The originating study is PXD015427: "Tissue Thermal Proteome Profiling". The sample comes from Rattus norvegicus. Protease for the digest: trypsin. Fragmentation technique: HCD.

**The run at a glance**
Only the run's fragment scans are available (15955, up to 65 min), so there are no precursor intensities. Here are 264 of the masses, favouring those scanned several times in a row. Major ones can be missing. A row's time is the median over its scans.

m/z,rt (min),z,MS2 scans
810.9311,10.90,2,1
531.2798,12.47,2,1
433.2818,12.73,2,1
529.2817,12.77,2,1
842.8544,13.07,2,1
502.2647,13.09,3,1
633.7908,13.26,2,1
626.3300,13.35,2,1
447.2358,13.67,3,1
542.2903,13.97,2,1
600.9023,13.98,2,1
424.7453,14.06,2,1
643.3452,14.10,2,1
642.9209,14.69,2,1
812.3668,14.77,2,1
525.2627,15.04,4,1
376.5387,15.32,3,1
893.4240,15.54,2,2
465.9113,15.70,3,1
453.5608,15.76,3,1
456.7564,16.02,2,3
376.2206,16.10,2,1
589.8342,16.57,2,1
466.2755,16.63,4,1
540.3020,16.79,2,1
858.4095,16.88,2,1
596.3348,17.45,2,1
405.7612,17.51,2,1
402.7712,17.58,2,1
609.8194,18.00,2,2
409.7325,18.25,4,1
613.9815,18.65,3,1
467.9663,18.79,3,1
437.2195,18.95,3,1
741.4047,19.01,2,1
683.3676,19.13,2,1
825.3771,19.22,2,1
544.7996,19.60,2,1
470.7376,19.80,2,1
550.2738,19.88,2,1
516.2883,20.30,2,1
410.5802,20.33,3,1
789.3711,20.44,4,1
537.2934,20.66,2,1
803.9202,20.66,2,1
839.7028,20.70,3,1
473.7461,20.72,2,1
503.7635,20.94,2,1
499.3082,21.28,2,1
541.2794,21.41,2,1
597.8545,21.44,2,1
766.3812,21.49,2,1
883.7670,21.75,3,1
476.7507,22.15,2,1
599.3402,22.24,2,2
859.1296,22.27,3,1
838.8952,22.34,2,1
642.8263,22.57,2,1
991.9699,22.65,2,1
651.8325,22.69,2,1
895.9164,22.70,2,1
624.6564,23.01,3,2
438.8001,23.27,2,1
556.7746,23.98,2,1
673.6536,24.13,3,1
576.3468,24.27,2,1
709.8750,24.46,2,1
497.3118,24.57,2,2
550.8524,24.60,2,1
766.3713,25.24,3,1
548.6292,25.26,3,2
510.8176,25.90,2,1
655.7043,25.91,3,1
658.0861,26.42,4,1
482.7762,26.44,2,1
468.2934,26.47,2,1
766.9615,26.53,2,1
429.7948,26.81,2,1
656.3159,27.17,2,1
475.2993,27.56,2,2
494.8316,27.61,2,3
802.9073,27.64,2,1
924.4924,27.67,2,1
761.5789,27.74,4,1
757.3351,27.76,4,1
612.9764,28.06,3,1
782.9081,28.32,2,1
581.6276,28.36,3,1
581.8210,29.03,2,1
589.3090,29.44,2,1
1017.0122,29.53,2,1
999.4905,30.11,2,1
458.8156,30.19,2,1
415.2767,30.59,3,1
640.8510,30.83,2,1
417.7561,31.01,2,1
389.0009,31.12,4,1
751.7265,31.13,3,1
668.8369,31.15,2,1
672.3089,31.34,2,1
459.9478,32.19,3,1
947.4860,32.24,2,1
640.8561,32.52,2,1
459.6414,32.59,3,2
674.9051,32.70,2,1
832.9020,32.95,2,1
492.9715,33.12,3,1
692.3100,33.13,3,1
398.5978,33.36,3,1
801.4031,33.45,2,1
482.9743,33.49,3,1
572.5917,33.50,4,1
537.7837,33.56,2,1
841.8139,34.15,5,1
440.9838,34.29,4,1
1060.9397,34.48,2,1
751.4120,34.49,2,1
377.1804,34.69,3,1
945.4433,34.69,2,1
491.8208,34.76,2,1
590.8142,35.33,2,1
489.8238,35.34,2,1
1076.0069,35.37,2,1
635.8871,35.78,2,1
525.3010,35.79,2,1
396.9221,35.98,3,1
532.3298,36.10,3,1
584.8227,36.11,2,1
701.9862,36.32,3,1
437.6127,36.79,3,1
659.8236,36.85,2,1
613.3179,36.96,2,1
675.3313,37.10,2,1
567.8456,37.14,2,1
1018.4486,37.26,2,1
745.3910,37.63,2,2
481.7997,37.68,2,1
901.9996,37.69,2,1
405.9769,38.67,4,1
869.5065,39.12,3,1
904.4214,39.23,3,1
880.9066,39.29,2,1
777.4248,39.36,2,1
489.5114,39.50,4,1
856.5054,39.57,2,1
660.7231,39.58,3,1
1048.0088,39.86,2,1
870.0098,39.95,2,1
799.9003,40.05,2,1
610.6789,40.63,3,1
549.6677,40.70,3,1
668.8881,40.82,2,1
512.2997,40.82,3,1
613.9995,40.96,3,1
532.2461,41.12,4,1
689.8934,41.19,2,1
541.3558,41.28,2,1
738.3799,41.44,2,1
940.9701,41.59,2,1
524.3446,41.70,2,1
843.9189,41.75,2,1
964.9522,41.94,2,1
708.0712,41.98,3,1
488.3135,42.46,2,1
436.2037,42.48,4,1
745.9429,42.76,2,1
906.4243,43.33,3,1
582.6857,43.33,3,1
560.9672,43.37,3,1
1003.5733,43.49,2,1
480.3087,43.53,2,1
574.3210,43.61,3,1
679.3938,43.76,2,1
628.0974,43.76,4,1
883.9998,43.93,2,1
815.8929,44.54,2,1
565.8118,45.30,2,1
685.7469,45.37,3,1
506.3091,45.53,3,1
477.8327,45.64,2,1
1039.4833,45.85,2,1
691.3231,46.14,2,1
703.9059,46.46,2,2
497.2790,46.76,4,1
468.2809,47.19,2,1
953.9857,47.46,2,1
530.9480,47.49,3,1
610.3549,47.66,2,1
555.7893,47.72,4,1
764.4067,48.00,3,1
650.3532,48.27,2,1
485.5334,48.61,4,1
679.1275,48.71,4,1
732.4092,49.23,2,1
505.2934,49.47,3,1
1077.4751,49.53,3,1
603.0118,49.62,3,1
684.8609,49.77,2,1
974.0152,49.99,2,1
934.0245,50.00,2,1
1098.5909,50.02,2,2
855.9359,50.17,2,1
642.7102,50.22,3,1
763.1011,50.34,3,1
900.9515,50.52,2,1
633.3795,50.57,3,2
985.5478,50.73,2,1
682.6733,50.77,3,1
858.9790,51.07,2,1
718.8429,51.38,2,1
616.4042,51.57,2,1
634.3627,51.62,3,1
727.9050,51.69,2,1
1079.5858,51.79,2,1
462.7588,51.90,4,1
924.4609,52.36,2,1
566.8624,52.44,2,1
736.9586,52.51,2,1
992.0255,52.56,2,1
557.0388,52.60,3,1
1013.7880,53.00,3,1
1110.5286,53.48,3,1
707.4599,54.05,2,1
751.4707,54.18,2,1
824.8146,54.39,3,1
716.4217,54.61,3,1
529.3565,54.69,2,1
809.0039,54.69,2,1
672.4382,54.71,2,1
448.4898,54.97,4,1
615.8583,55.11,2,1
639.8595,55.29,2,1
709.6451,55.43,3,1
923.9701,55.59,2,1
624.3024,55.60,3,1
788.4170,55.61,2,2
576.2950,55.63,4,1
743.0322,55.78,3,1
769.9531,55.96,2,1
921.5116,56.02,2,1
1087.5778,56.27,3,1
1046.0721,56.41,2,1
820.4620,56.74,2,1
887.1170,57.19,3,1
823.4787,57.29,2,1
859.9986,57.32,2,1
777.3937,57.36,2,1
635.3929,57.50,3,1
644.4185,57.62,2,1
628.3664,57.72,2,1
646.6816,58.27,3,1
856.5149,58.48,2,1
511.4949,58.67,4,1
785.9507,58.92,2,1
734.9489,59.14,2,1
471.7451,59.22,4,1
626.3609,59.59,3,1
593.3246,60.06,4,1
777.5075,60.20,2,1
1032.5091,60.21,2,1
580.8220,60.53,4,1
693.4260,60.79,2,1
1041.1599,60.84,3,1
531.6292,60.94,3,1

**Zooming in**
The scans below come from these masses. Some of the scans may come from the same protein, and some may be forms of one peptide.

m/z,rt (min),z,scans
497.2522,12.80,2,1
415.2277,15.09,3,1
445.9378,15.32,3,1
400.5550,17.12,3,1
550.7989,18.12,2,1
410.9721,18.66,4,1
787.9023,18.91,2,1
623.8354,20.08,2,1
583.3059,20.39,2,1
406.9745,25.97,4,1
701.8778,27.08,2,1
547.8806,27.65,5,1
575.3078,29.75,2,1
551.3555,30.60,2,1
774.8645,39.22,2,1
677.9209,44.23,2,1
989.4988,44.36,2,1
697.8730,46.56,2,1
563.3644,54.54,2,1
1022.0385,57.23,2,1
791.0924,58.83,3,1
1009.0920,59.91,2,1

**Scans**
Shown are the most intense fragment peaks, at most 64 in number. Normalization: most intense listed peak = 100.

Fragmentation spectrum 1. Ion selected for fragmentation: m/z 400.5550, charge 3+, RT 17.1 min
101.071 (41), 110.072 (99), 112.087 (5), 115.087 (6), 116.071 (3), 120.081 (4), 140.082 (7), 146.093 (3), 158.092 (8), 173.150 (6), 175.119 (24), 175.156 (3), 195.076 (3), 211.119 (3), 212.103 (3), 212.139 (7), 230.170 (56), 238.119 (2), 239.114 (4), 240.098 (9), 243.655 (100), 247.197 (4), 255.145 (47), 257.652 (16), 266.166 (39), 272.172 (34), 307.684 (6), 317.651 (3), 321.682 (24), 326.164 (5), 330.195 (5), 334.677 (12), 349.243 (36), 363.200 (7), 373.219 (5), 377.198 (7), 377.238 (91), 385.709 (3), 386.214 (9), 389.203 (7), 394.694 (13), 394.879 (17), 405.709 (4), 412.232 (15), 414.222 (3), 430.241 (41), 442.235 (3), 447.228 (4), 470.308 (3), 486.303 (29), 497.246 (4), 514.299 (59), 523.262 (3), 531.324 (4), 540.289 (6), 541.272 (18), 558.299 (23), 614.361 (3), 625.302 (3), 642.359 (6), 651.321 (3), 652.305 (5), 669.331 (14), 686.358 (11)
Labelled peaks:
175.12: y(1)
272.17: y(2)
373.22: y(3)
430.24: y(4)
558.30: y(5)
686.36: y(6)
377.24: b(1)
514.30: b(2)
257.65: b(2)²⁺
642.36: b(3)
321.68: b(3)²⁺
385.71: b(4)²⁺
414.22: b(5)²⁺
158.09: y(1)-NH3
255.15: y(2)-NH3
412.23: y(4)-H2O
540.29: y(5)-H2O
541.27: y(5)-NH3
669.33: y(6)-NH3
334.68: y(6)-H2O²⁺
377.20: b(4)-NH3²⁺
405.71: b(5)-NH3²⁺
349.24: a(1)
486.30: a(2)
614.36: a(3)
394.88: p-NH3³⁺
101.07: imm Q
110.07: imm H
112.09: imm R-NH3
120.08: imm F
230.17: tag ion
Top candidate: (tmt)-FHQQGTPR
Reliability: 99%
Protein: Lamin-B1 (Lmnb1, P70615)

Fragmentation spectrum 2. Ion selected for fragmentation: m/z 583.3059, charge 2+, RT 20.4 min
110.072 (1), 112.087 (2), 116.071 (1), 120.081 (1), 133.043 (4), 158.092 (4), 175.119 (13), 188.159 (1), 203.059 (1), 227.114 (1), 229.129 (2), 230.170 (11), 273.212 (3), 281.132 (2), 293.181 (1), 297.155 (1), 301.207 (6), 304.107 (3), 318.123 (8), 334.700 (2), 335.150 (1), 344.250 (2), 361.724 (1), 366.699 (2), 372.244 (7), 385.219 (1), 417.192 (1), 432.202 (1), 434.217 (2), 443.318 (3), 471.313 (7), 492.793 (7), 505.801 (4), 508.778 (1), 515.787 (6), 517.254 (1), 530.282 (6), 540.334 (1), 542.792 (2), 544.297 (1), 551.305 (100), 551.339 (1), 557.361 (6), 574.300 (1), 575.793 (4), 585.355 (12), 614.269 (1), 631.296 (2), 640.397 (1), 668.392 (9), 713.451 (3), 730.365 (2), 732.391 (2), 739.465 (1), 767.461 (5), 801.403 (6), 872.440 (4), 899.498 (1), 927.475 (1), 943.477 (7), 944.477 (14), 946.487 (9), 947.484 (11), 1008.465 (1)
Labelled peaks:
175.12: y(1)
335.15: y(2)
434.22: y(3)
301.21: b(1)
372.24: b(2)
471.31: b(3)
585.36: b(4)
732.39: b(5)
158.09: y(1)-NH3
318.12: y(2)-NH3
417.19: y(3)-NH3
517.25: y(4)-CH4SO
631.30: y(5)-CH4SO
730.37: y(6)-CH4SO
801.40: y(7)-CH4SO
668.39: b(5)-CH4SO
767.46: b(6)-CH4SO
273.21: a(1)
344.25: a(2)
443.32: a(3)
557.36: a(4)
551.31: p-CH4SO²⁺
574.30: p-H2O²⁺
112.09: imm R-NH3
133.04: imm C(cam)
230.17: tag ion
Top candidate: (tmt)-AAVNM(ox)VC(cam)R
Reliability: 99%
Protein: RT1 class II, DO beta (RT1-DOb, Q6MGA2)

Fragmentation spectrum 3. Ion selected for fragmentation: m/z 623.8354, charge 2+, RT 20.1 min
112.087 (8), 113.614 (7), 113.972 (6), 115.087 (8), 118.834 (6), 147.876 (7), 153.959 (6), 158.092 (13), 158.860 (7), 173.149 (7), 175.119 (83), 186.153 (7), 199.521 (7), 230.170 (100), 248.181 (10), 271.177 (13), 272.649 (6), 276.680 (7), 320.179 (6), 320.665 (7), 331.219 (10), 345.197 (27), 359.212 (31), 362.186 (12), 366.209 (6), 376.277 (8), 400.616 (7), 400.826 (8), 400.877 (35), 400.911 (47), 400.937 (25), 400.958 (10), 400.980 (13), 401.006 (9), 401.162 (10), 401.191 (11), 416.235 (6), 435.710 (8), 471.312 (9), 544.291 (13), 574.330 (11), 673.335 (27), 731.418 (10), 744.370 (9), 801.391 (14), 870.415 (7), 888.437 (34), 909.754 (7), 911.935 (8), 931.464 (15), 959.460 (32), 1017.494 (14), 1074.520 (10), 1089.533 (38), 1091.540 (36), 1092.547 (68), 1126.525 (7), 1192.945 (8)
Labelled peaks:
175.12: y(1)
574.33: y(6)
359.21: b(1)
416.24: b(2)
544.29: b(3)
673.34: b(4)
744.37: b(5)
801.39: b(6)
959.46: b(8)
158.09: y(1)-NH3
271.18: y(2)-NH3
870.42: b(7)-H2O
331.22: a(1)
931.46: a(8)
112.09: imm R-NH3
230.17: tag ion
Top candidate: (tmt)-EGQEAGSALR
Reliability: 99%
Protein: Hermansky-Pudlak syndrome 1 homolog (Human), isoform CRA_a (Hps1, A6JHC0)

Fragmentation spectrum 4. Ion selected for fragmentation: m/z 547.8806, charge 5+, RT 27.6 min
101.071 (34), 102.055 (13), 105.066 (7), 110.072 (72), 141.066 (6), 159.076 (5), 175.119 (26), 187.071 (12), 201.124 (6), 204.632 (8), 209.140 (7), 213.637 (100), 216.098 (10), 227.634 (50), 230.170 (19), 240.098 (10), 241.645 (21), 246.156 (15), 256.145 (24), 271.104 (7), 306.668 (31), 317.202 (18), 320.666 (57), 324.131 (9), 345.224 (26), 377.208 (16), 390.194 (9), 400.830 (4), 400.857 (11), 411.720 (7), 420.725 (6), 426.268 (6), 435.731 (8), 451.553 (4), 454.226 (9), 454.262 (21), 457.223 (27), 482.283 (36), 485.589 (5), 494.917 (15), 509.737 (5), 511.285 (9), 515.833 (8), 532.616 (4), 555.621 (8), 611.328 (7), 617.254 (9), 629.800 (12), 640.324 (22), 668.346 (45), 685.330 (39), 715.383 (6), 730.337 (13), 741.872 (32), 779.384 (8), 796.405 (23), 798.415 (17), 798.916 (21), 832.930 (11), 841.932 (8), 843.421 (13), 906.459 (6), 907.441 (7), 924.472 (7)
Labelled peaks:
175.12: y(1)
246.16: y(2)
345.22: y(3)
482.28: y(4)
241.65: y(4)²⁺
611.33: y(5)
668.35: y(6)
796.41: y(7)
924.47: y(8)
317.20: b(1)
454.26: b(2)
227.63: b(2)²⁺
511.29: b(3)
256.15: b(3)²⁺
640.32: b(4)
320.67: b(4)²⁺
377.21: b(5)²⁺
420.73: b(6)²⁺
685.33: b(10)²⁺
457.22: b(10)³⁺
741.87: b(11)²⁺
494.92: b(11)³⁺
798.42: b(12)²⁺
532.62: b(12)³⁺
841.93: b(13)²⁺
779.38: y(7)-NH3
390.19: y(7)-NH3²⁺
906.46: y(8)-H2O
907.44: y(8)-NH3
454.23: y(8)-NH3²⁺
411.72: b(6)-H2O²⁺
832.93: b(13)-H2O²⁺
426.27: a(2)
159.08: int. GE-CO
187.07: int. GE
201.12: int. LS
216.10: int. SQ
324.13: int. HGE
101.07: imm Q
102.06: imm E
110.07: imm H
230.17: tag ion
798.92: b(12)²⁺ isotope
Top candidate: (tmt)-SHGELSEERDILSQQQGEHVAR as its M+1 isotope
Reliability: 99%
Protein: Calcium-binding and coiled-coil domain-containing protein 1 (Calcoco1, Q66HR5)

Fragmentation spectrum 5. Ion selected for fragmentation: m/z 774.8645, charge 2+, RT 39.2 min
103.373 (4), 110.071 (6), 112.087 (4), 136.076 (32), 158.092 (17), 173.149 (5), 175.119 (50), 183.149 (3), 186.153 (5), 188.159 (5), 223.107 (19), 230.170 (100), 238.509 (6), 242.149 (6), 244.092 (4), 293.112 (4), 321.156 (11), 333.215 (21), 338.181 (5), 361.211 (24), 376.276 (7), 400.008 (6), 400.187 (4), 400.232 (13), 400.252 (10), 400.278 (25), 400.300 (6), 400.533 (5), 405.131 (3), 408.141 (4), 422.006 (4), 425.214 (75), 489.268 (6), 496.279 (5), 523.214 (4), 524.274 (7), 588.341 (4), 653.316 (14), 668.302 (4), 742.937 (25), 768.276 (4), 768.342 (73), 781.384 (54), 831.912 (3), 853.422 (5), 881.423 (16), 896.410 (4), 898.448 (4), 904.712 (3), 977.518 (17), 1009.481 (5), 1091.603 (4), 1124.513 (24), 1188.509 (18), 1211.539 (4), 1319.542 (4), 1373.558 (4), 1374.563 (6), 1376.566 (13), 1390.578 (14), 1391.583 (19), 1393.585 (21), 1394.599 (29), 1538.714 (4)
Labelled peaks:
175.12: y(1)
338.18: y(2)
425.21: y(3)
668.30: y(5)
781.38: y(6)
896.41: y(7)
1188.51: y(9)
361.21: b(1)
524.27: b(2)
653.32: b(3)
768.34: b(4)
881.42: b(5)
1009.48: b(6)
1124.51: b(7)
1211.54: b(8)
158.09: y(1)-NH3
321.16: y(2)-NH3
523.21: y(4)-NH3
333.22: a(1)
496.28: a(2)
242.15: int. LQ
244.09: int. QD
293.11: int. YE
408.14: int. YED
112.09: imm R-NH3
136.08: imm Y
230.17: tag ion
Top candidate: (tmt)-MYEDLQDSYR
Reliability: 99%
Protein: SP100 nuclear antigen (Sp100, A0A8I6GKN6)

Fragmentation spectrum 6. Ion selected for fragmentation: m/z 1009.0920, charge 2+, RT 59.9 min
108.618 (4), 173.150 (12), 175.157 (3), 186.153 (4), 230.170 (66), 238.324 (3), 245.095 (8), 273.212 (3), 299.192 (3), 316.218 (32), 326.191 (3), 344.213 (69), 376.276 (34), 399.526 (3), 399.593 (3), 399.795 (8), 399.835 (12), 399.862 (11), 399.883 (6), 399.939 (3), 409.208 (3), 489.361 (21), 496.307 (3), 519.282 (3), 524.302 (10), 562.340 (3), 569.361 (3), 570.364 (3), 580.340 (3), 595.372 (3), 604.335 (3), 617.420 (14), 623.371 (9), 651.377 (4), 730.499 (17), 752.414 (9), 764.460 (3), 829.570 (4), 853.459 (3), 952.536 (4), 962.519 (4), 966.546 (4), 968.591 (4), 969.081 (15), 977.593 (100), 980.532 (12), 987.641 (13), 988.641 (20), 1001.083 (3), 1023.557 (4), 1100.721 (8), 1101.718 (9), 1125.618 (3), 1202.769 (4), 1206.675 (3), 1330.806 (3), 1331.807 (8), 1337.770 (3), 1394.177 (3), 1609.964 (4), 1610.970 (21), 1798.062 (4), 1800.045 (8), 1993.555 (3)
Labelled peaks:
376.28: y(1)
489.36: y(2)
617.42: y(3)
730.50: y(4)
829.57: y(5)
987.64: y(7)
1100.72: y(8)
1330.81: y(10)
344.21: b(1)
1609.96: y(13)-CH4SO
524.30: b(3)-CH4SO
623.37: b(4)-CH4SO
752.41: b(5)-CH4SO
853.46: b(6)-CH4SO
966.55: b(7)-CH4SO
316.22: a(1)
230.17: tag ion
1101.72: y(8) isotope
Top candidate: (tmt)-NPM(ox)VETLGTVLQLK(tmt)
Reliability: 99%
Protein: Tyrosine-protein phosphatase non-receptor type 11 (Ptpn11, P41499)

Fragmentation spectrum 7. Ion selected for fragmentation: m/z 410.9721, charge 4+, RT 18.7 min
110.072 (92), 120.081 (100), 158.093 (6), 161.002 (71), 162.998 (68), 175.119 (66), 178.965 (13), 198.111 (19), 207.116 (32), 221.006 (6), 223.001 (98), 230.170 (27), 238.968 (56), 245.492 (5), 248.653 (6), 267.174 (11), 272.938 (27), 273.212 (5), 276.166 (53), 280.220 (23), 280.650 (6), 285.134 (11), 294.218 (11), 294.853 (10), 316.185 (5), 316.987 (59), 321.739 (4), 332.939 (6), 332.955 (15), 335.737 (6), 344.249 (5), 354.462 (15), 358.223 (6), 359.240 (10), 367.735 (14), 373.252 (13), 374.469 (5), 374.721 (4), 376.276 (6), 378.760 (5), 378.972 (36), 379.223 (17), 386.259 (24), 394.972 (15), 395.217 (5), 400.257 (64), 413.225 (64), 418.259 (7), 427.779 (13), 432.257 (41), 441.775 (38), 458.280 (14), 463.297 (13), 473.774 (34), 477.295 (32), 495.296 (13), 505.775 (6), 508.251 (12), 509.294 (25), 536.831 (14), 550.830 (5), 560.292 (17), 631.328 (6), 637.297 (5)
Labelled peaks:
175.12: y(1)
276.17: y(2)
413.23: y(3)
207.12: y(3)²⁺
560.29: y(4)
280.65: y(4)²⁺
631.33: y(5)
294.22: b(1)²⁺
367.74: b(2)²⁺
432.26: b(3)²⁺
505.78: b(4)²⁺
158.09: y(1)-NH3
395.22: y(3)-H2O
198.11: y(3)-H2O²⁺
394.97: p-CH4SO⁴⁺
110.07: imm H
120.08: imm F
230.17: tag ion
Top candidate: (tmt)-K(tmt)M(ox)EM(ox)AFHTR
Reliability: 99%
Protein: Neurolysin, mitochondrial (Nln, P42676)

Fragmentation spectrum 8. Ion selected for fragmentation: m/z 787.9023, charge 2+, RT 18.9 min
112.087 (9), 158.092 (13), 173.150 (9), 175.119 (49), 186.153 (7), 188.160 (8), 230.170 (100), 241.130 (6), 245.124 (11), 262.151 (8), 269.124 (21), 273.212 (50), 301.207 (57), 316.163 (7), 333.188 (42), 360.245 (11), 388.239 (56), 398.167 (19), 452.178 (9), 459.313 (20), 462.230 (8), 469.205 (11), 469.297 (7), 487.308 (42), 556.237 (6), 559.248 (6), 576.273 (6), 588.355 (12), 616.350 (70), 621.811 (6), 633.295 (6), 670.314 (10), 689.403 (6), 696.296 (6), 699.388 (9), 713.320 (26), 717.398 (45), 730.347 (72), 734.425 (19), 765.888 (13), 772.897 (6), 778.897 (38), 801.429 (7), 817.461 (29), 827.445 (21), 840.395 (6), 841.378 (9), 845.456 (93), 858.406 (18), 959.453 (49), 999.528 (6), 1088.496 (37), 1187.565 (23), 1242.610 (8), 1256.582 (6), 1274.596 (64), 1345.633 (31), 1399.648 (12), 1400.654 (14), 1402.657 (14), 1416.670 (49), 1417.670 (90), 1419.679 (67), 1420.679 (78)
Labelled peaks:
175.12: y(1)
262.15: y(2)
333.19: y(3)
462.23: y(4)
576.27: y(5)
633.30: y(6)
730.35: y(7)
858.41: y(8)
959.45: y(9)
1088.50: y(10)
1187.57: y(11)
1274.60: y(12)
301.21: b(1)
388.24: b(2)
487.31: b(3)
616.35: b(4)
717.40: b(5)
845.46: b(6)
999.53: b(8)
1242.61: b(10)
158.09: y(1)-NH3
245.12: y(2)-NH3
316.16: y(3)-NH3
559.25: y(5)-NH3
713.32: y(7)-NH3
840.40: y(8)-H2O
841.38: y(8)-NH3
1256.58: y(12)-H2O
469.30: b(3)-H2O
699.39: b(5)-H2O
827.45: b(6)-H2O
273.21: a(1)
360.25: a(2)
459.31: a(3)
588.36: a(4)
689.40: a(5)
817.46: a(6)
778.90: p-H2O²⁺
269.12: int. PGN
398.17: int. PGNE
469.21: int. PGNEA
556.24: int. PGNEAS
112.09: imm R-NH3
230.17: tag ion
Top candidate: (tmt)-ASVETQPGNEASR
Reliability: 99%
Protein: RT1 class II, DO beta (RT1-DOb, Q6MGA2)

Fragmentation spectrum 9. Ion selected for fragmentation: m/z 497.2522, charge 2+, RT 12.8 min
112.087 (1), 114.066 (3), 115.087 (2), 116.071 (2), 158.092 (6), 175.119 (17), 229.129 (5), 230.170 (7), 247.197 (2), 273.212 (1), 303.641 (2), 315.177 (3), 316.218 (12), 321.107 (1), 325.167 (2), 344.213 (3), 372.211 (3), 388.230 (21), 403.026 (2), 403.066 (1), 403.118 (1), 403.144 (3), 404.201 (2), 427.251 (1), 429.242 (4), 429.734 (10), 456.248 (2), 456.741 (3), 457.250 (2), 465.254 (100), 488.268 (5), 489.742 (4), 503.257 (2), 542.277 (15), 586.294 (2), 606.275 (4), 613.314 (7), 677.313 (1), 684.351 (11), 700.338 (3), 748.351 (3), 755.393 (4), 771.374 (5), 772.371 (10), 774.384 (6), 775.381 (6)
Labelled peaks:
175.12: y(1)
388.23: y(4)
503.26: y(5)
344.21: b(1)
606.28: b(3)
677.31: b(4)
748.35: b(5)
158.09: y(1)-NH3
229.13: y(2)-NH3
586.29: y(6)-CH4SO
427.25: b(2)-CH4SO
542.28: b(3)-CH4SO
613.31: b(4)-CH4SO
684.35: b(5)-CH4SO
755.39: b(6)-CH4SO
316.22: a(1)
465.25: p-CH4SO²⁺
112.09: imm R-NH3
230.17: tag ion
Top candidate: (tmt)-NM(ox)DAAAR
Reliability: 99%
Protein: Steryl-sulfatase (Sts, P15589)

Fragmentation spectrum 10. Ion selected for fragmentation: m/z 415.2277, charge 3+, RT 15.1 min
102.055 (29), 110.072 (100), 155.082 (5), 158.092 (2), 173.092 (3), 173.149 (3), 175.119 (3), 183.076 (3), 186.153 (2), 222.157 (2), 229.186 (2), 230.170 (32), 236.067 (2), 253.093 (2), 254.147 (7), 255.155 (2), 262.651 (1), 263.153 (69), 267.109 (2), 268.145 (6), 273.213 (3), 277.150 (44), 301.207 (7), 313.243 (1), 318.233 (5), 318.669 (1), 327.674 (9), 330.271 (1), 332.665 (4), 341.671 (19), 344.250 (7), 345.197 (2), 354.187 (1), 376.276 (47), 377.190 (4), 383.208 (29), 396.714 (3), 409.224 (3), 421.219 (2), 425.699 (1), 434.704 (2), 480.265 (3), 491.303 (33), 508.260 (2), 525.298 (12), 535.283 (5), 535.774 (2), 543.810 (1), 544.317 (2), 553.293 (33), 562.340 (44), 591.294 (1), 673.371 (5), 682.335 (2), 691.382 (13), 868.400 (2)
Labelled peaks:
376.28: y(1)
491.30: y(2)
562.34: y(3)
691.38: y(4)
301.21: b(1)
553.29: b(3)
277.15: b(3)²⁺
682.34: b(4)
341.67: b(4)²⁺
377.19: b(5)²⁺
868.40: b(6)
434.70: b(6)²⁺
673.37: y(4)-H2O
535.28: b(3)-H2O
268.15: b(3)-H2O²⁺
332.67: b(4)-H2O²⁺
425.70: b(6)-H2O²⁺
273.21: a(1)
525.30: a(3)
409.22: p-H2O³⁺
253.09: int. DH
267.11: int. HE
102.06: imm E
110.07: imm H
230.17: tag ion
Top candidate: (tmt)-ADHEADK(tmt)
Reliability: 99%
Protein: Rho-associated protein kinase 2 (Rock2, Q62868)

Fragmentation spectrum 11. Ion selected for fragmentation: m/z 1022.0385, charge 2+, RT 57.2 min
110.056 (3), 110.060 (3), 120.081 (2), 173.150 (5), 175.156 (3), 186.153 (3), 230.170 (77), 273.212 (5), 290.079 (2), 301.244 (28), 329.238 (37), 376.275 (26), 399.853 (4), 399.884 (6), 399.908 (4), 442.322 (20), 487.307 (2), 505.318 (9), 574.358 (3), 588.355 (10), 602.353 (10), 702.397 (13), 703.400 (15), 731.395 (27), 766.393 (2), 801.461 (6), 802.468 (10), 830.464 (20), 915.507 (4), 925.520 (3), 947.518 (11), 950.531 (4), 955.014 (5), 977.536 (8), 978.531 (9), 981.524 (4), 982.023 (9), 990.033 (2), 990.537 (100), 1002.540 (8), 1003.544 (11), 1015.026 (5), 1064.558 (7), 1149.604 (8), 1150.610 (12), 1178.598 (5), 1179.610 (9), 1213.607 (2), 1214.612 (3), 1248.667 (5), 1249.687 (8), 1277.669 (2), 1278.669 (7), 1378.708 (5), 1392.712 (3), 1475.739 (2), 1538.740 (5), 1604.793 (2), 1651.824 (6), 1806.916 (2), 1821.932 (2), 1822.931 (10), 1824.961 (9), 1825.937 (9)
Labelled peaks:
376.28: y(1)
505.32: y(2)
766.39: y(4)
1213.61: y(8)
329.24: b(1)
442.32: b(2)
602.35: b(3)
731.40: b(4)
830.46: b(5)
977.54: b(6)
1064.56: b(7)
1178.60: b(8)
1277.67: b(9)
1538.74: b(11)
487.31: y(2)-H2O
588.36: y(3)-CH4SO
702.40: y(4)-CH4SO
801.46: y(5)-CH4SO
915.51: y(6)-CH4SO
1002.54: y(7)-CH4SO
1149.60: y(8)-CH4SO
301.24: a(1)
574.36: a(3)
703.40: a(4)
802.47: a(5)
1150.61: a(8)
1249.69: a(9)
990.03: p-CH4SO²⁺
120.08: imm F
230.17: tag ion
978.53: b(6) isotope
1214.61: y(8) isotope
Top candidate: (tmt)-VLC(cam)EVFSNVNM(ox)EK(tmt)
Reliability: 99%
Protein: a variant or close relative of SP100 nuclear antigen (Sp100, A0A8I6GKN6)

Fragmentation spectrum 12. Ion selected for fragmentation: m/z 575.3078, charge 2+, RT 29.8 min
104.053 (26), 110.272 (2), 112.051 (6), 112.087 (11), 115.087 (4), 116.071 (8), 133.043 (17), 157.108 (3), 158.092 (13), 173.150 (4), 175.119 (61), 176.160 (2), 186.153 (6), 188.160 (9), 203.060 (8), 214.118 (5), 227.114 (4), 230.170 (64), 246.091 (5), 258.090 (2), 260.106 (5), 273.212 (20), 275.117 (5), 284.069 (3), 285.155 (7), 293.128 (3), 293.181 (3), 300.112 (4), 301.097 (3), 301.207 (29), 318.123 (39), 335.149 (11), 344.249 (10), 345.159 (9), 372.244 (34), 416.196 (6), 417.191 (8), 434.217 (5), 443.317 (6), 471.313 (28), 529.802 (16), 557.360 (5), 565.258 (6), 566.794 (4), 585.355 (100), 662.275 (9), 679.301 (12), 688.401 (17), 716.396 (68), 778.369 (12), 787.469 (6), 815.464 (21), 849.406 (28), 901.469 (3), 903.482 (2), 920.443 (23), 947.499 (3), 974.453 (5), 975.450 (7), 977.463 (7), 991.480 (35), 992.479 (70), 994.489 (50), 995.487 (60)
Relative to scan 2, the neutral mass is about 16.00 Da lighter. Shared peaks include scan 2's b(1), b(2), b(3), b(4), y(1), y(2) and y(3). Shifted by that mass: that scan's b(5) to 716.40.
Labelled peaks:
175.12: y(1)
335.15: y(2)
434.22: y(3)
565.26: y(4)
679.30: y(5)
778.37: y(6)
849.41: y(7)
301.21: b(1)
372.24: b(2)
471.31: b(3)
585.36: b(4)
716.40: b(5)
815.46: b(6)
157.11: y(1)-H2O
158.09: y(1)-NH3
318.12: y(2)-NH3
417.19: y(3)-NH3
662.28: y(5)-NH3
273.21: a(1)
344.25: a(2)
443.32: a(3)
557.36: a(4)
688.40: a(5)
787.47: a(6)
566.79: p-NH3²⁺
214.12: int. VN
246.09: int. NM
260.11: int. VC(cam)
285.16: int. AVN
345.16: int. VNM
416.20: int. AVNM
104.05: imm M
112.09: imm R-NH3
133.04: imm C(cam)
230.17: tag ion
Top candidate: (tmt)-AAVNMVC(cam)R
Reliability: 99%
Protein: RT1 class II, DO beta (RT1-DOb, Q6MGA2)

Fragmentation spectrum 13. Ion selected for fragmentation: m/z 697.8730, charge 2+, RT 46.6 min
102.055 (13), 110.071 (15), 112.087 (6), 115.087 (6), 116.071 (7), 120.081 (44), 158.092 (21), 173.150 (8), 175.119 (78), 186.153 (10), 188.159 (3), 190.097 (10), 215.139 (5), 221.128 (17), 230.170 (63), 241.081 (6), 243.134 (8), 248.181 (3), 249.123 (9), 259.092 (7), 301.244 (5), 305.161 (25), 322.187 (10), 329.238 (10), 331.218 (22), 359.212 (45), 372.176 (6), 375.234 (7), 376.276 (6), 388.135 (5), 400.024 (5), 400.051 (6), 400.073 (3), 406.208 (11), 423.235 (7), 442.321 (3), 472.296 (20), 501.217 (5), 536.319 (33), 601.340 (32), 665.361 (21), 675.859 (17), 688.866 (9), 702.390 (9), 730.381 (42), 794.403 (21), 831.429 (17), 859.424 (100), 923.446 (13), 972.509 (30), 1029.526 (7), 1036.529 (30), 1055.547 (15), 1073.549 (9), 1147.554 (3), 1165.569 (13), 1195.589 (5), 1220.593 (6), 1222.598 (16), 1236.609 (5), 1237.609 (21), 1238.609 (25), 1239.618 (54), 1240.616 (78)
Labelled peaks:
175.12: y(1)
322.19: y(2)
423.24: y(3)
536.32: y(4)
665.36: y(5)
794.40: y(6)
923.45: y(7)
1036.53: y(8)
359.21: b(1)
472.30: b(2)
601.34: b(3)
730.38: b(4)
859.42: b(5)
972.51: b(6)
1073.55: b(7)
158.09: y(1)-NH3
305.16: y(2)-NH3
406.21: y(3)-NH3
1055.55: b(7)-H2O
331.22: a(1)
702.39: a(4)
831.43: a(5)
688.87: p-H2O²⁺
215.14: int. IT
221.13: int. TF-CO
241.08: int. EE-H2O
243.13: int. LE
249.12: int. TF
259.09: int. EE
372.18: int. LEE
388.14: int. EEE
501.22: int. LEEE
102.06: imm E
112.09: imm R-NH3
120.08: imm F
230.17: tag ion
Top candidate: (tmt)-ELEEEITFR
Reliability: 99%
Protein: Rho-associated protein kinase 2 (Rock2, Q62868)

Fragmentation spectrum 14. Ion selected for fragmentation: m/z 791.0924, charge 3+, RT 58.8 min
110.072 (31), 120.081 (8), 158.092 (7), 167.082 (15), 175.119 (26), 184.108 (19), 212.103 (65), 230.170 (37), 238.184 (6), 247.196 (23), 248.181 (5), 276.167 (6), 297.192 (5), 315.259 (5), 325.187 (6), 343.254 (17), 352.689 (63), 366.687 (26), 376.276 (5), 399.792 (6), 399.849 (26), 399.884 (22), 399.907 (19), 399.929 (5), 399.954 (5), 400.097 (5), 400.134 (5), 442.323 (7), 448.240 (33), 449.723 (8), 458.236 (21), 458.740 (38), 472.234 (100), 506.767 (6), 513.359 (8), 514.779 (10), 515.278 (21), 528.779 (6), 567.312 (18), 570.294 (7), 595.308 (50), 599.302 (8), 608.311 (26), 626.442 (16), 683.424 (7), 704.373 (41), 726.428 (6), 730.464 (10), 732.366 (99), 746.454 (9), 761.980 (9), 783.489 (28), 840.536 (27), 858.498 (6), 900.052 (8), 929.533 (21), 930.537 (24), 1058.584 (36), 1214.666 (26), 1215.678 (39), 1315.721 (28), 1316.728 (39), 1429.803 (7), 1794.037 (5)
Labelled peaks:
175.12: y(1)
276.17: y(2)
858.50: y(7)
929.53: y(8)
1058.58: y(9)
1214.67: y(11)
1315.72: y(12)
448.24: b(1)
595.31: b(2)
732.37: b(3)
366.69: b(3)²⁺
472.23: b(5)²⁺
528.78: b(6)²⁺
158.09: y(1)-NH3
570.29: b(7)-H2O²⁺
599.30: b(8)-NH3²⁺
567.31: a(2)
704.37: a(3)
184.11: int. PN-CO
212.10: int. PN
325.19: int. PNI
110.07: imm H
120.08: imm F
230.17: tag ion
930.54: y(8) isotope
1215.68: y(11) isotope
1316.73: y(12) isotope
Top candidate: (tmt)-W(diox)FHPNITGVEAENLLLTR
Reliability: 90%
Protein: Tyrosine-protein phosphatase non-receptor type 11 (Ptpn11, P41499)

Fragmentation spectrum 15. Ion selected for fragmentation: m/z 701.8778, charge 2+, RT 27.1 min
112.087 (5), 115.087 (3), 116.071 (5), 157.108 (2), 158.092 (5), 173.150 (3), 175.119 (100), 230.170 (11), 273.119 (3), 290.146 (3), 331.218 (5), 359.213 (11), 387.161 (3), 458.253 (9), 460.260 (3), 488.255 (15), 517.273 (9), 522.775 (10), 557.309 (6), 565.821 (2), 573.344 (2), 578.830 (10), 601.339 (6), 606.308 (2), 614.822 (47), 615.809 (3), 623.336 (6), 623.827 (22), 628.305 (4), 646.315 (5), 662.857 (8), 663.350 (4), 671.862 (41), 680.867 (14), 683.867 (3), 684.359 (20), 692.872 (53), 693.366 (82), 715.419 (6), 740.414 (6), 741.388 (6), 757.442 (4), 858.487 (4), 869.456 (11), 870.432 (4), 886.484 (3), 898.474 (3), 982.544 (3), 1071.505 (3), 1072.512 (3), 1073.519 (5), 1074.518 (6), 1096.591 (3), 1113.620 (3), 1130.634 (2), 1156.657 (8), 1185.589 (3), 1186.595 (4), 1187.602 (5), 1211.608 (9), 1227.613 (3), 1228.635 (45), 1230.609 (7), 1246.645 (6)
Labelled peaks:
175.12: y(1)
290.15: y(2)
517.27: y(4)
646.32: y(5)
458.25: y(7)²⁺
522.78: y(8)²⁺
359.21: b(1)
488.26: b(2)
601.34: b(3)
757.44: b(4)
886.48: b(5)
1113.62: b(7)
557.31: b(7)²⁺
1228.64: b(8)
614.82: b(8)²⁺
157.11: y(1)-H2O
158.09: y(1)-NH3
273.12: y(2)-NH3
387.16: y(3)-NH3
628.31: y(5)-H2O
898.47: y(7)-NH3
740.41: b(4)-NH3
869.46: b(5)-NH3
982.54: b(6)-NH3
1096.59: b(7)-NH3
1211.61: b(8)-NH3
606.31: b(8)-NH3²⁺
331.22: a(1)
460.26: a(2)
573.34: a(3)
858.49: a(5)
692.87: p-H2O²⁺
693.37: p-NH3²⁺
112.09: imm R-NH3
230.17: tag ion
Top candidate: (tmt)-EELRELNDR
Reliability: 99%
Protein: Lamin-B1 (Lmnb1, P70615)

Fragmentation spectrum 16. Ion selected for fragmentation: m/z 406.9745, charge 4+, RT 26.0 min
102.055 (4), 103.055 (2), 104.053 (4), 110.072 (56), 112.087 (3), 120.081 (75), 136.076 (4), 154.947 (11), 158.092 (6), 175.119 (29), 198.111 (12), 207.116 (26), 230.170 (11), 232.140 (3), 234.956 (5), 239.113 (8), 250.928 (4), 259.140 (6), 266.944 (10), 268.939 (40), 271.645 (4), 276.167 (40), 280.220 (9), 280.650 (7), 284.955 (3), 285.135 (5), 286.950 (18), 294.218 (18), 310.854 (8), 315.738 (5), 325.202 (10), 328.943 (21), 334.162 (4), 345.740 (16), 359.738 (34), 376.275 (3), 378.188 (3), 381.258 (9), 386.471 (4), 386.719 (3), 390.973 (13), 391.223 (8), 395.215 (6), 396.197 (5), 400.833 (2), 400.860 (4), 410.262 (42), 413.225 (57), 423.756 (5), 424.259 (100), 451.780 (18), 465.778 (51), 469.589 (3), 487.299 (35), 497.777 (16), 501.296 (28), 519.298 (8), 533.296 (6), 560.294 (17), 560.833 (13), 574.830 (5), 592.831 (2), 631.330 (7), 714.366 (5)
Against scan 7, the neutral mass is about 15.99 Da lighter. Shared peaks include that scan's b(1)²⁺, y(1), y(2), y(3), y(3)²⁺, y(4), y(4)²⁺ and y(5). Moved by the same mass, divided by the ion's charge: scan 7's b(2)²⁺ to 359.74, b(3)²⁺ to 424.26, b(4)²⁺ to 497.78.
Labelled peaks:
175.12: y(1)
276.17: y(2)
413.23: y(3)
207.12: y(3)²⁺
560.29: y(4)
280.65: y(4)²⁺
631.33: y(5)
294.22: b(1)²⁺
359.74: b(2)²⁺
424.26: b(3)²⁺
497.78: b(4)²⁺
533.30: b(5)²⁺
158.09: y(1)-NH3
259.14: y(2)-NH3
395.22: y(3)-H2O
396.20: y(3)-NH3
198.11: y(3)-H2O²⁺
271.65: y(4)-H2O²⁺
714.37: y(6)-CH4SO
390.97: p-CH4SO⁴⁺
239.11: int. HT
285.14: int. FH
102.06: imm E
104.05: imm M
110.07: imm H
112.09: imm R-NH3
120.08: imm F
230.17: tag ion
391.22: p-CH4SO⁴⁺ isotope
Top candidate: (tmt)-K(tmt)MEM(ox)AFHTR
Reliability: 99%
Protein: Neurolysin, mitochondrial (Nln, P42676)

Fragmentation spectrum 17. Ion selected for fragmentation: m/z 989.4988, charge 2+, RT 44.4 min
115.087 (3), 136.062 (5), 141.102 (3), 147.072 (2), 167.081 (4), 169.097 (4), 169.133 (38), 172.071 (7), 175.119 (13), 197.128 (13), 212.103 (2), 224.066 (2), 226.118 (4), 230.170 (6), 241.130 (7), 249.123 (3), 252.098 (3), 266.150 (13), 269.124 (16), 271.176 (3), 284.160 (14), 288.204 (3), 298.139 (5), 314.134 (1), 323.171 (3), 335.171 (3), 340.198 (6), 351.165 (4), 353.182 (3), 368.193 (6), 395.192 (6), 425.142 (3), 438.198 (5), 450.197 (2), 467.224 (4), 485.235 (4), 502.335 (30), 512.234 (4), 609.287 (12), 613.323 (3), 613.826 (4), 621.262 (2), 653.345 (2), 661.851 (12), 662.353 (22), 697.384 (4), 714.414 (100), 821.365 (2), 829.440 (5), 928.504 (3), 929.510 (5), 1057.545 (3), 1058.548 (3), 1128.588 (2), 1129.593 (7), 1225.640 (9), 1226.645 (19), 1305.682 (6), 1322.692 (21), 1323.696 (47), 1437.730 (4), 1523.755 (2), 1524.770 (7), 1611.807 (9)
Labelled peaks:
175.12: y(1)
288.20: y(2)
502.34: y(4)
714.41: y(6)
829.44: y(7)
928.50: y(8)
1057.55: y(9)
1128.59: y(10)
1225.64: y(11)
613.32: y(11)²⁺
1322.69: y(12)
661.85: y(12)²⁺
1523.76: y(14)
172.07: b(2)
269.12: b(3)
368.19: b(4)
271.18: y(2)-NH3
697.38: y(6)-NH3
252.10: b(3)-NH3
351.17: b(4)-NH3
438.20: b(5)-NH3
241.13: a(3)
340.20: a(4)
141.10: int. PA-CO
169.10: int. PA
169.13: int. PV-CO
197.13: int. PV
212.10: int. NP
266.15: int. PPA
284.16: int. PVS
298.14: int. PAE
314.13: int. PDT
395.19: int. PPAE
485.24: int. PVSSN
512.23: int. PAEVD
609.29: int. PPAEVD
613.83: y(11)²⁺ isotope
1058.55: y(9) isotope
Top candidate: GNPVSSNPPAEVDPDTILR
Reliability: 99%
Protein: Polymerase delta-interacting protein 3 (Poldip3, A6HT84)

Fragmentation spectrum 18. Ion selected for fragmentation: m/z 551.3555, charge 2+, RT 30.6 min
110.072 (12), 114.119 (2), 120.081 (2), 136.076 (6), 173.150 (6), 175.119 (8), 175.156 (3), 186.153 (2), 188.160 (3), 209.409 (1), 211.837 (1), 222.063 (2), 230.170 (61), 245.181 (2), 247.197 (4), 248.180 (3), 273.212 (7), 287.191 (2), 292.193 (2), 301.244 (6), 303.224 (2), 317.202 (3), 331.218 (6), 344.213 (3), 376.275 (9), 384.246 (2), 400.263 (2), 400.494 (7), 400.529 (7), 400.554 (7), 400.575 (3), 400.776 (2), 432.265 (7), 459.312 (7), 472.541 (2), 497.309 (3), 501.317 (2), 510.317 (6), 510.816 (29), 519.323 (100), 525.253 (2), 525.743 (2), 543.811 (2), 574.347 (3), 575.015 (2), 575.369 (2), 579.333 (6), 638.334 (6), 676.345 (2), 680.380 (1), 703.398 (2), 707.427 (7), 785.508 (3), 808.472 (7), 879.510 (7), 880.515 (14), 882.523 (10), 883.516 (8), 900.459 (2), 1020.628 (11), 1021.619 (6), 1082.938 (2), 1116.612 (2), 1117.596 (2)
Labelled peaks: none made
Top candidate: no confident match

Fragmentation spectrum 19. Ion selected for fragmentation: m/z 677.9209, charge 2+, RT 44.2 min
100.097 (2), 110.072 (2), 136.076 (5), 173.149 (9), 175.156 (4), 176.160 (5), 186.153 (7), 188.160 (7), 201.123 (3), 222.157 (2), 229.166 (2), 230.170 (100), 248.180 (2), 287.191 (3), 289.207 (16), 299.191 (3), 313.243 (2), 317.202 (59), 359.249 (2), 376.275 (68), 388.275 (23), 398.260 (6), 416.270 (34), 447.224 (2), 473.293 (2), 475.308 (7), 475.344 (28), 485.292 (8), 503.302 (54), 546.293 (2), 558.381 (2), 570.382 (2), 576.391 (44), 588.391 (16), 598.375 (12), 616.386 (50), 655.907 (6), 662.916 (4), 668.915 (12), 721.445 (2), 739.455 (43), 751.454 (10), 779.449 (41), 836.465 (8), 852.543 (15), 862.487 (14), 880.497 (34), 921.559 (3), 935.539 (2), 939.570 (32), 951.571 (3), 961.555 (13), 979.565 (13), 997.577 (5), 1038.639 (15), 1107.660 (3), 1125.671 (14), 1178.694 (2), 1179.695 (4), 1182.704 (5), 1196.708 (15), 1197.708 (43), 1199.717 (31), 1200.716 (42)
Labelled peaks:
376.28: y(1)
475.34: y(2)
576.39: y(3)
739.46: y(4)
852.54: y(5)
939.57: y(6)
1038.64: y(7)
317.20: b(1)
416.27: b(2)
503.30: b(3)
616.39: b(4)
779.45: b(5)
880.50: b(6)
979.57: b(7)
359.25: y(1)-NH3
558.38: y(3)-H2O
721.45: y(4)-H2O
921.56: y(6)-H2O
398.26: b(2)-H2O
485.29: b(3)-H2O
598.38: b(4)-H2O
862.49: b(6)-H2O
961.56: b(7)-H2O
289.21: a(1)
388.28: a(2)
475.31: a(3)
588.39: a(4)
751.45: a(5)
951.57: a(7)
668.92: p-H2O²⁺
201.12: int. SL
136.08: imm Y
230.17: tag ion
Top candidate: (tmt)-SVSLYTVK(tmt)
Reliability: 99%
Protein: Neurolysin, mitochondrial (Nln, P42676)

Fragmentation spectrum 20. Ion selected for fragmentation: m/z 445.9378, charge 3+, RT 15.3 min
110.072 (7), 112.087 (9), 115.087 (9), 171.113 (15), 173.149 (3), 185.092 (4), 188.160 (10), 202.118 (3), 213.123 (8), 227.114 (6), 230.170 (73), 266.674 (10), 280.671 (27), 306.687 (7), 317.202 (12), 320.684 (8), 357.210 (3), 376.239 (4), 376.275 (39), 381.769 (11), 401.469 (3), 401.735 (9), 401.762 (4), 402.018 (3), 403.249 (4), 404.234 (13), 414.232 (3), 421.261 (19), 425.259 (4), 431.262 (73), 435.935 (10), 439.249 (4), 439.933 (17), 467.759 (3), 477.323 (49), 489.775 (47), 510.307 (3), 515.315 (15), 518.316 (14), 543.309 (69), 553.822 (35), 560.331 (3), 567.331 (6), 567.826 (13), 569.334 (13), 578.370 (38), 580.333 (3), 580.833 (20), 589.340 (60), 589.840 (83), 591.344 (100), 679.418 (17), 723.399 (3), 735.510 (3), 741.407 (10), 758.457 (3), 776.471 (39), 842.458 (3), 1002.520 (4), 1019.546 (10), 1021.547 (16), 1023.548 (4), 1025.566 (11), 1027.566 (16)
Labelled peaks:
376.28: y(1)
477.32: y(2)
578.37: y(3)
679.42: y(4)
776.47: y(5)
510.31: y(7)²⁺
317.20: b(1)
404.23: b(2)
560.33: b(3)
280.67: b(3)²⁺
758.46: y(5)-H2O
543.31: b(3)-NH3
320.68: b(4)-NH3²⁺
741.41: b(5)-NH3
842.46: b(6)-NH3
376.24: a(2)
439.93: p-H2O³⁺
112.09: imm R-NH3
230.17: tag ion
Top candidate: (tmt)-SSRPTTTK(tmt)
Reliability: 99%
Protein: Senataxin (Setx, A0A8I5ZYQ6)

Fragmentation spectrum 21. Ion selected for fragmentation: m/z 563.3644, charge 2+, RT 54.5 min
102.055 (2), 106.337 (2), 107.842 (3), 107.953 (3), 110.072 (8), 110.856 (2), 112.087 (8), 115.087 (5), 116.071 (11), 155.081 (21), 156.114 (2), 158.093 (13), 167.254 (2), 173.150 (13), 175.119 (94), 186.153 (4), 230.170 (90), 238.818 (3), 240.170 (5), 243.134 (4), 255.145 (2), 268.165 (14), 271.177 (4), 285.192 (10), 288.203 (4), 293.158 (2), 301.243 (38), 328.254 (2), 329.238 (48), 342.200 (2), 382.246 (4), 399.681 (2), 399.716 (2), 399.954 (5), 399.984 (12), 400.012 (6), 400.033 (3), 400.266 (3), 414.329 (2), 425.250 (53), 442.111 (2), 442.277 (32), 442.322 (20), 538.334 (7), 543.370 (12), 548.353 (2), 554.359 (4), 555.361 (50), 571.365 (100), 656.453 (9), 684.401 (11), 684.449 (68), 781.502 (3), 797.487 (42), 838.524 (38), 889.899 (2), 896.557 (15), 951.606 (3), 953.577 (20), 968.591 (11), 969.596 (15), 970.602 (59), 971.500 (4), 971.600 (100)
Labelled peaks:
175.12: y(1)
288.20: y(2)
442.28: y(4)
555.36: y(5)
684.40: y(6)
797.49: y(7)
329.24: b(1)
442.32: b(2)
571.37: b(3)
684.45: b(4)
781.50: b(5)
838.52: b(6)
951.61: b(7)
158.09: y(1)-NH3
271.18: y(2)-NH3
425.25: y(4)-NH3
538.33: y(5)-NH3
301.24: a(1)
414.33: a(2)
543.37: a(3)
656.45: a(4)
554.36: p-H2O²⁺
155.08: int. PG
243.13: int. IE
268.17: int. LPG
102.06: imm E
112.09: imm R-NH3
230.17: tag ion
Top candidate: (tmt)-VIELPGIR
Reliability: 99%
Protein: ubiquitinyl hydrolase 1 (Usp11, A0A8L2QN44)

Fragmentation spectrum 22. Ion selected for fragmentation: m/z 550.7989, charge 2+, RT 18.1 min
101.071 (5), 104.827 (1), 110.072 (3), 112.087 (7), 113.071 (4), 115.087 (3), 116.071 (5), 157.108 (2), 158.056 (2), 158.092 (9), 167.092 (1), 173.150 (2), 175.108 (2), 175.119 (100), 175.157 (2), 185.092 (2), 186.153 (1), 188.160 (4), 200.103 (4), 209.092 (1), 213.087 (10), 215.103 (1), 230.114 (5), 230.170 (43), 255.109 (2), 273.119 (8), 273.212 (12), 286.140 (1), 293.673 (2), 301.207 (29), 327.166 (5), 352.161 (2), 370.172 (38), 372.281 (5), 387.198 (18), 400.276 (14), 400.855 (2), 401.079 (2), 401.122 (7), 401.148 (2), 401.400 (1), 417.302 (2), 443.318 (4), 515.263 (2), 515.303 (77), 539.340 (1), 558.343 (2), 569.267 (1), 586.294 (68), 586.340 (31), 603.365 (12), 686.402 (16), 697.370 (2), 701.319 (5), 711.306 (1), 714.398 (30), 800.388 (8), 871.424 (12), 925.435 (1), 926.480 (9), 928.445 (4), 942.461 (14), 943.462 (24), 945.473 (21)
Labelled peaks:
175.12: y(1)
387.20: y(3)
586.29: y(5)
701.32: y(6)
800.39: y(7)
301.21: b(1)
400.28: b(2)
515.30: b(3)
586.34: b(4)
714.40: b(5)
926.48: b(7)
157.11: y(1)-H2O
158.09: y(1)-NH3
273.12: y(2)-NH3
370.17: y(3)-NH3
569.27: y(5)-NH3
697.37: b(5)-NH3
273.21: a(1)
372.28: a(2)
558.34: a(4)
686.40: a(5)
185.09: int. PD-CO
200.10: int. AQ
213.09: int. PD
215.10: int. VD
286.14: int. VDA
101.07: imm Q
112.09: imm R-NH3
230.17: tag ion
Top candidate: (tmt)-AVDAQPDR
Reliability: 99%
Protein: G patch domain containing 1 (Gpatch1, A0ABK0L2T3)

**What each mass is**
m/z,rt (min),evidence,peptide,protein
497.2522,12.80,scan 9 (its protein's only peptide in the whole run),(tmt)-NM(ox)DAAAR,Sts (rests on one peptide)
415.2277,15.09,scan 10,(tmt)-ADHEADK(tmt),Rock2
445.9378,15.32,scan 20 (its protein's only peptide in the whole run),(tmt)-SSRPTTTK(tmt),Setx (rests on one peptide)
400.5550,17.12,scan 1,(tmt)-FHQQGTPR,Lmnb1
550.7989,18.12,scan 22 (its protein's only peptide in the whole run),(tmt)-AVDAQPDR,Gpatch1 (rests on one peptide)
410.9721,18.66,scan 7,(tmt)-K(tmt)M(ox)EM(ox)AFHTR,Nln
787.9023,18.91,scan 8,(tmt)-ASVETQPGNEASR,RT1-DOb
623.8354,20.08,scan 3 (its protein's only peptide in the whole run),(tmt)-EGQEAGSALR,Hps1 (rests on one peptide)
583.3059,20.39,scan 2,(tmt)-AAVNM(ox)VC(cam)R,RT1-DOb
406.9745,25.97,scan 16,(tmt)-K(tmt)MEM(ox)AFHTR,Nln
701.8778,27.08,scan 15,(tmt)-EELRELNDR,Lmnb1
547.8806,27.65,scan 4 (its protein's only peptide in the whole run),(tmt)-SHGELSEERDILSQQQGEHVAR as its M+1 isotope,Calcoco1 (rests on one peptide)
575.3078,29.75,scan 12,(tmt)-AAVNMVC(cam)R,RT1-DOb
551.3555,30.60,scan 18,no label,-
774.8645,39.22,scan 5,(tmt)-MYEDLQDSYR,Sp100
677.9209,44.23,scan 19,(tmt)-SVSLYTVK(tmt),Nln
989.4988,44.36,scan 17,GNPVSSNPPAEVDPDTILR,Poldip3
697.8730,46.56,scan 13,(tmt)-ELEEEITFR,Rock2
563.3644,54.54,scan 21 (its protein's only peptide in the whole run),(tmt)-VIELPGIR,Usp11 (rests on one peptide)
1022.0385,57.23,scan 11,(tmt)-VLC(cam)EVFSNVNM(ox)EK(tmt),a variant or close relative of Sp100
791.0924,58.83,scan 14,(tmt)-W(diox)FHPNITGVEAENLLLTR,Ptpn11
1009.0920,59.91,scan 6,(tmt)-NPM(ox)VETLGTVLQLK(tmt),Ptpn11

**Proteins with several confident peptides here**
- Scans 1 and 15: 2 peptides of Lamin-B1 (Lmnb1, P70615). These scans cover residues 34-42 and 571-578 of its 587 residues.
- Scans 2, 8 and 12: 2 peptides of RT1 class II, DO beta (RT1-DOb, Q6MGA2). These scans cover residues 99-106 and 252-264 of its 272 residues.
- Scans 5 and 11: 2 peptides of SP100 nuclear antigen (Sp100, A0A8I6GKN6) or of its close relatives.
- Scans 6 and 14: 2 peptides of Tyrosine-protein phosphatase non-receptor type 11 (Ptpn11, P41499). These scans cover residues 6-23 and 200-213 of its 593 residues.
- Scans 7, 16 and 19: 2 peptides of Neurolysin, mitochondrial (Nln, P42676). These scans cover residues 263-271 and 417-424 of its 704 residues.
- Scans 10 and 13: 2 peptides of Rho-associated protein kinase 2 (Rock2, Q62868). These scans cover residues 483-491 and 519-525 of its 1388 residues.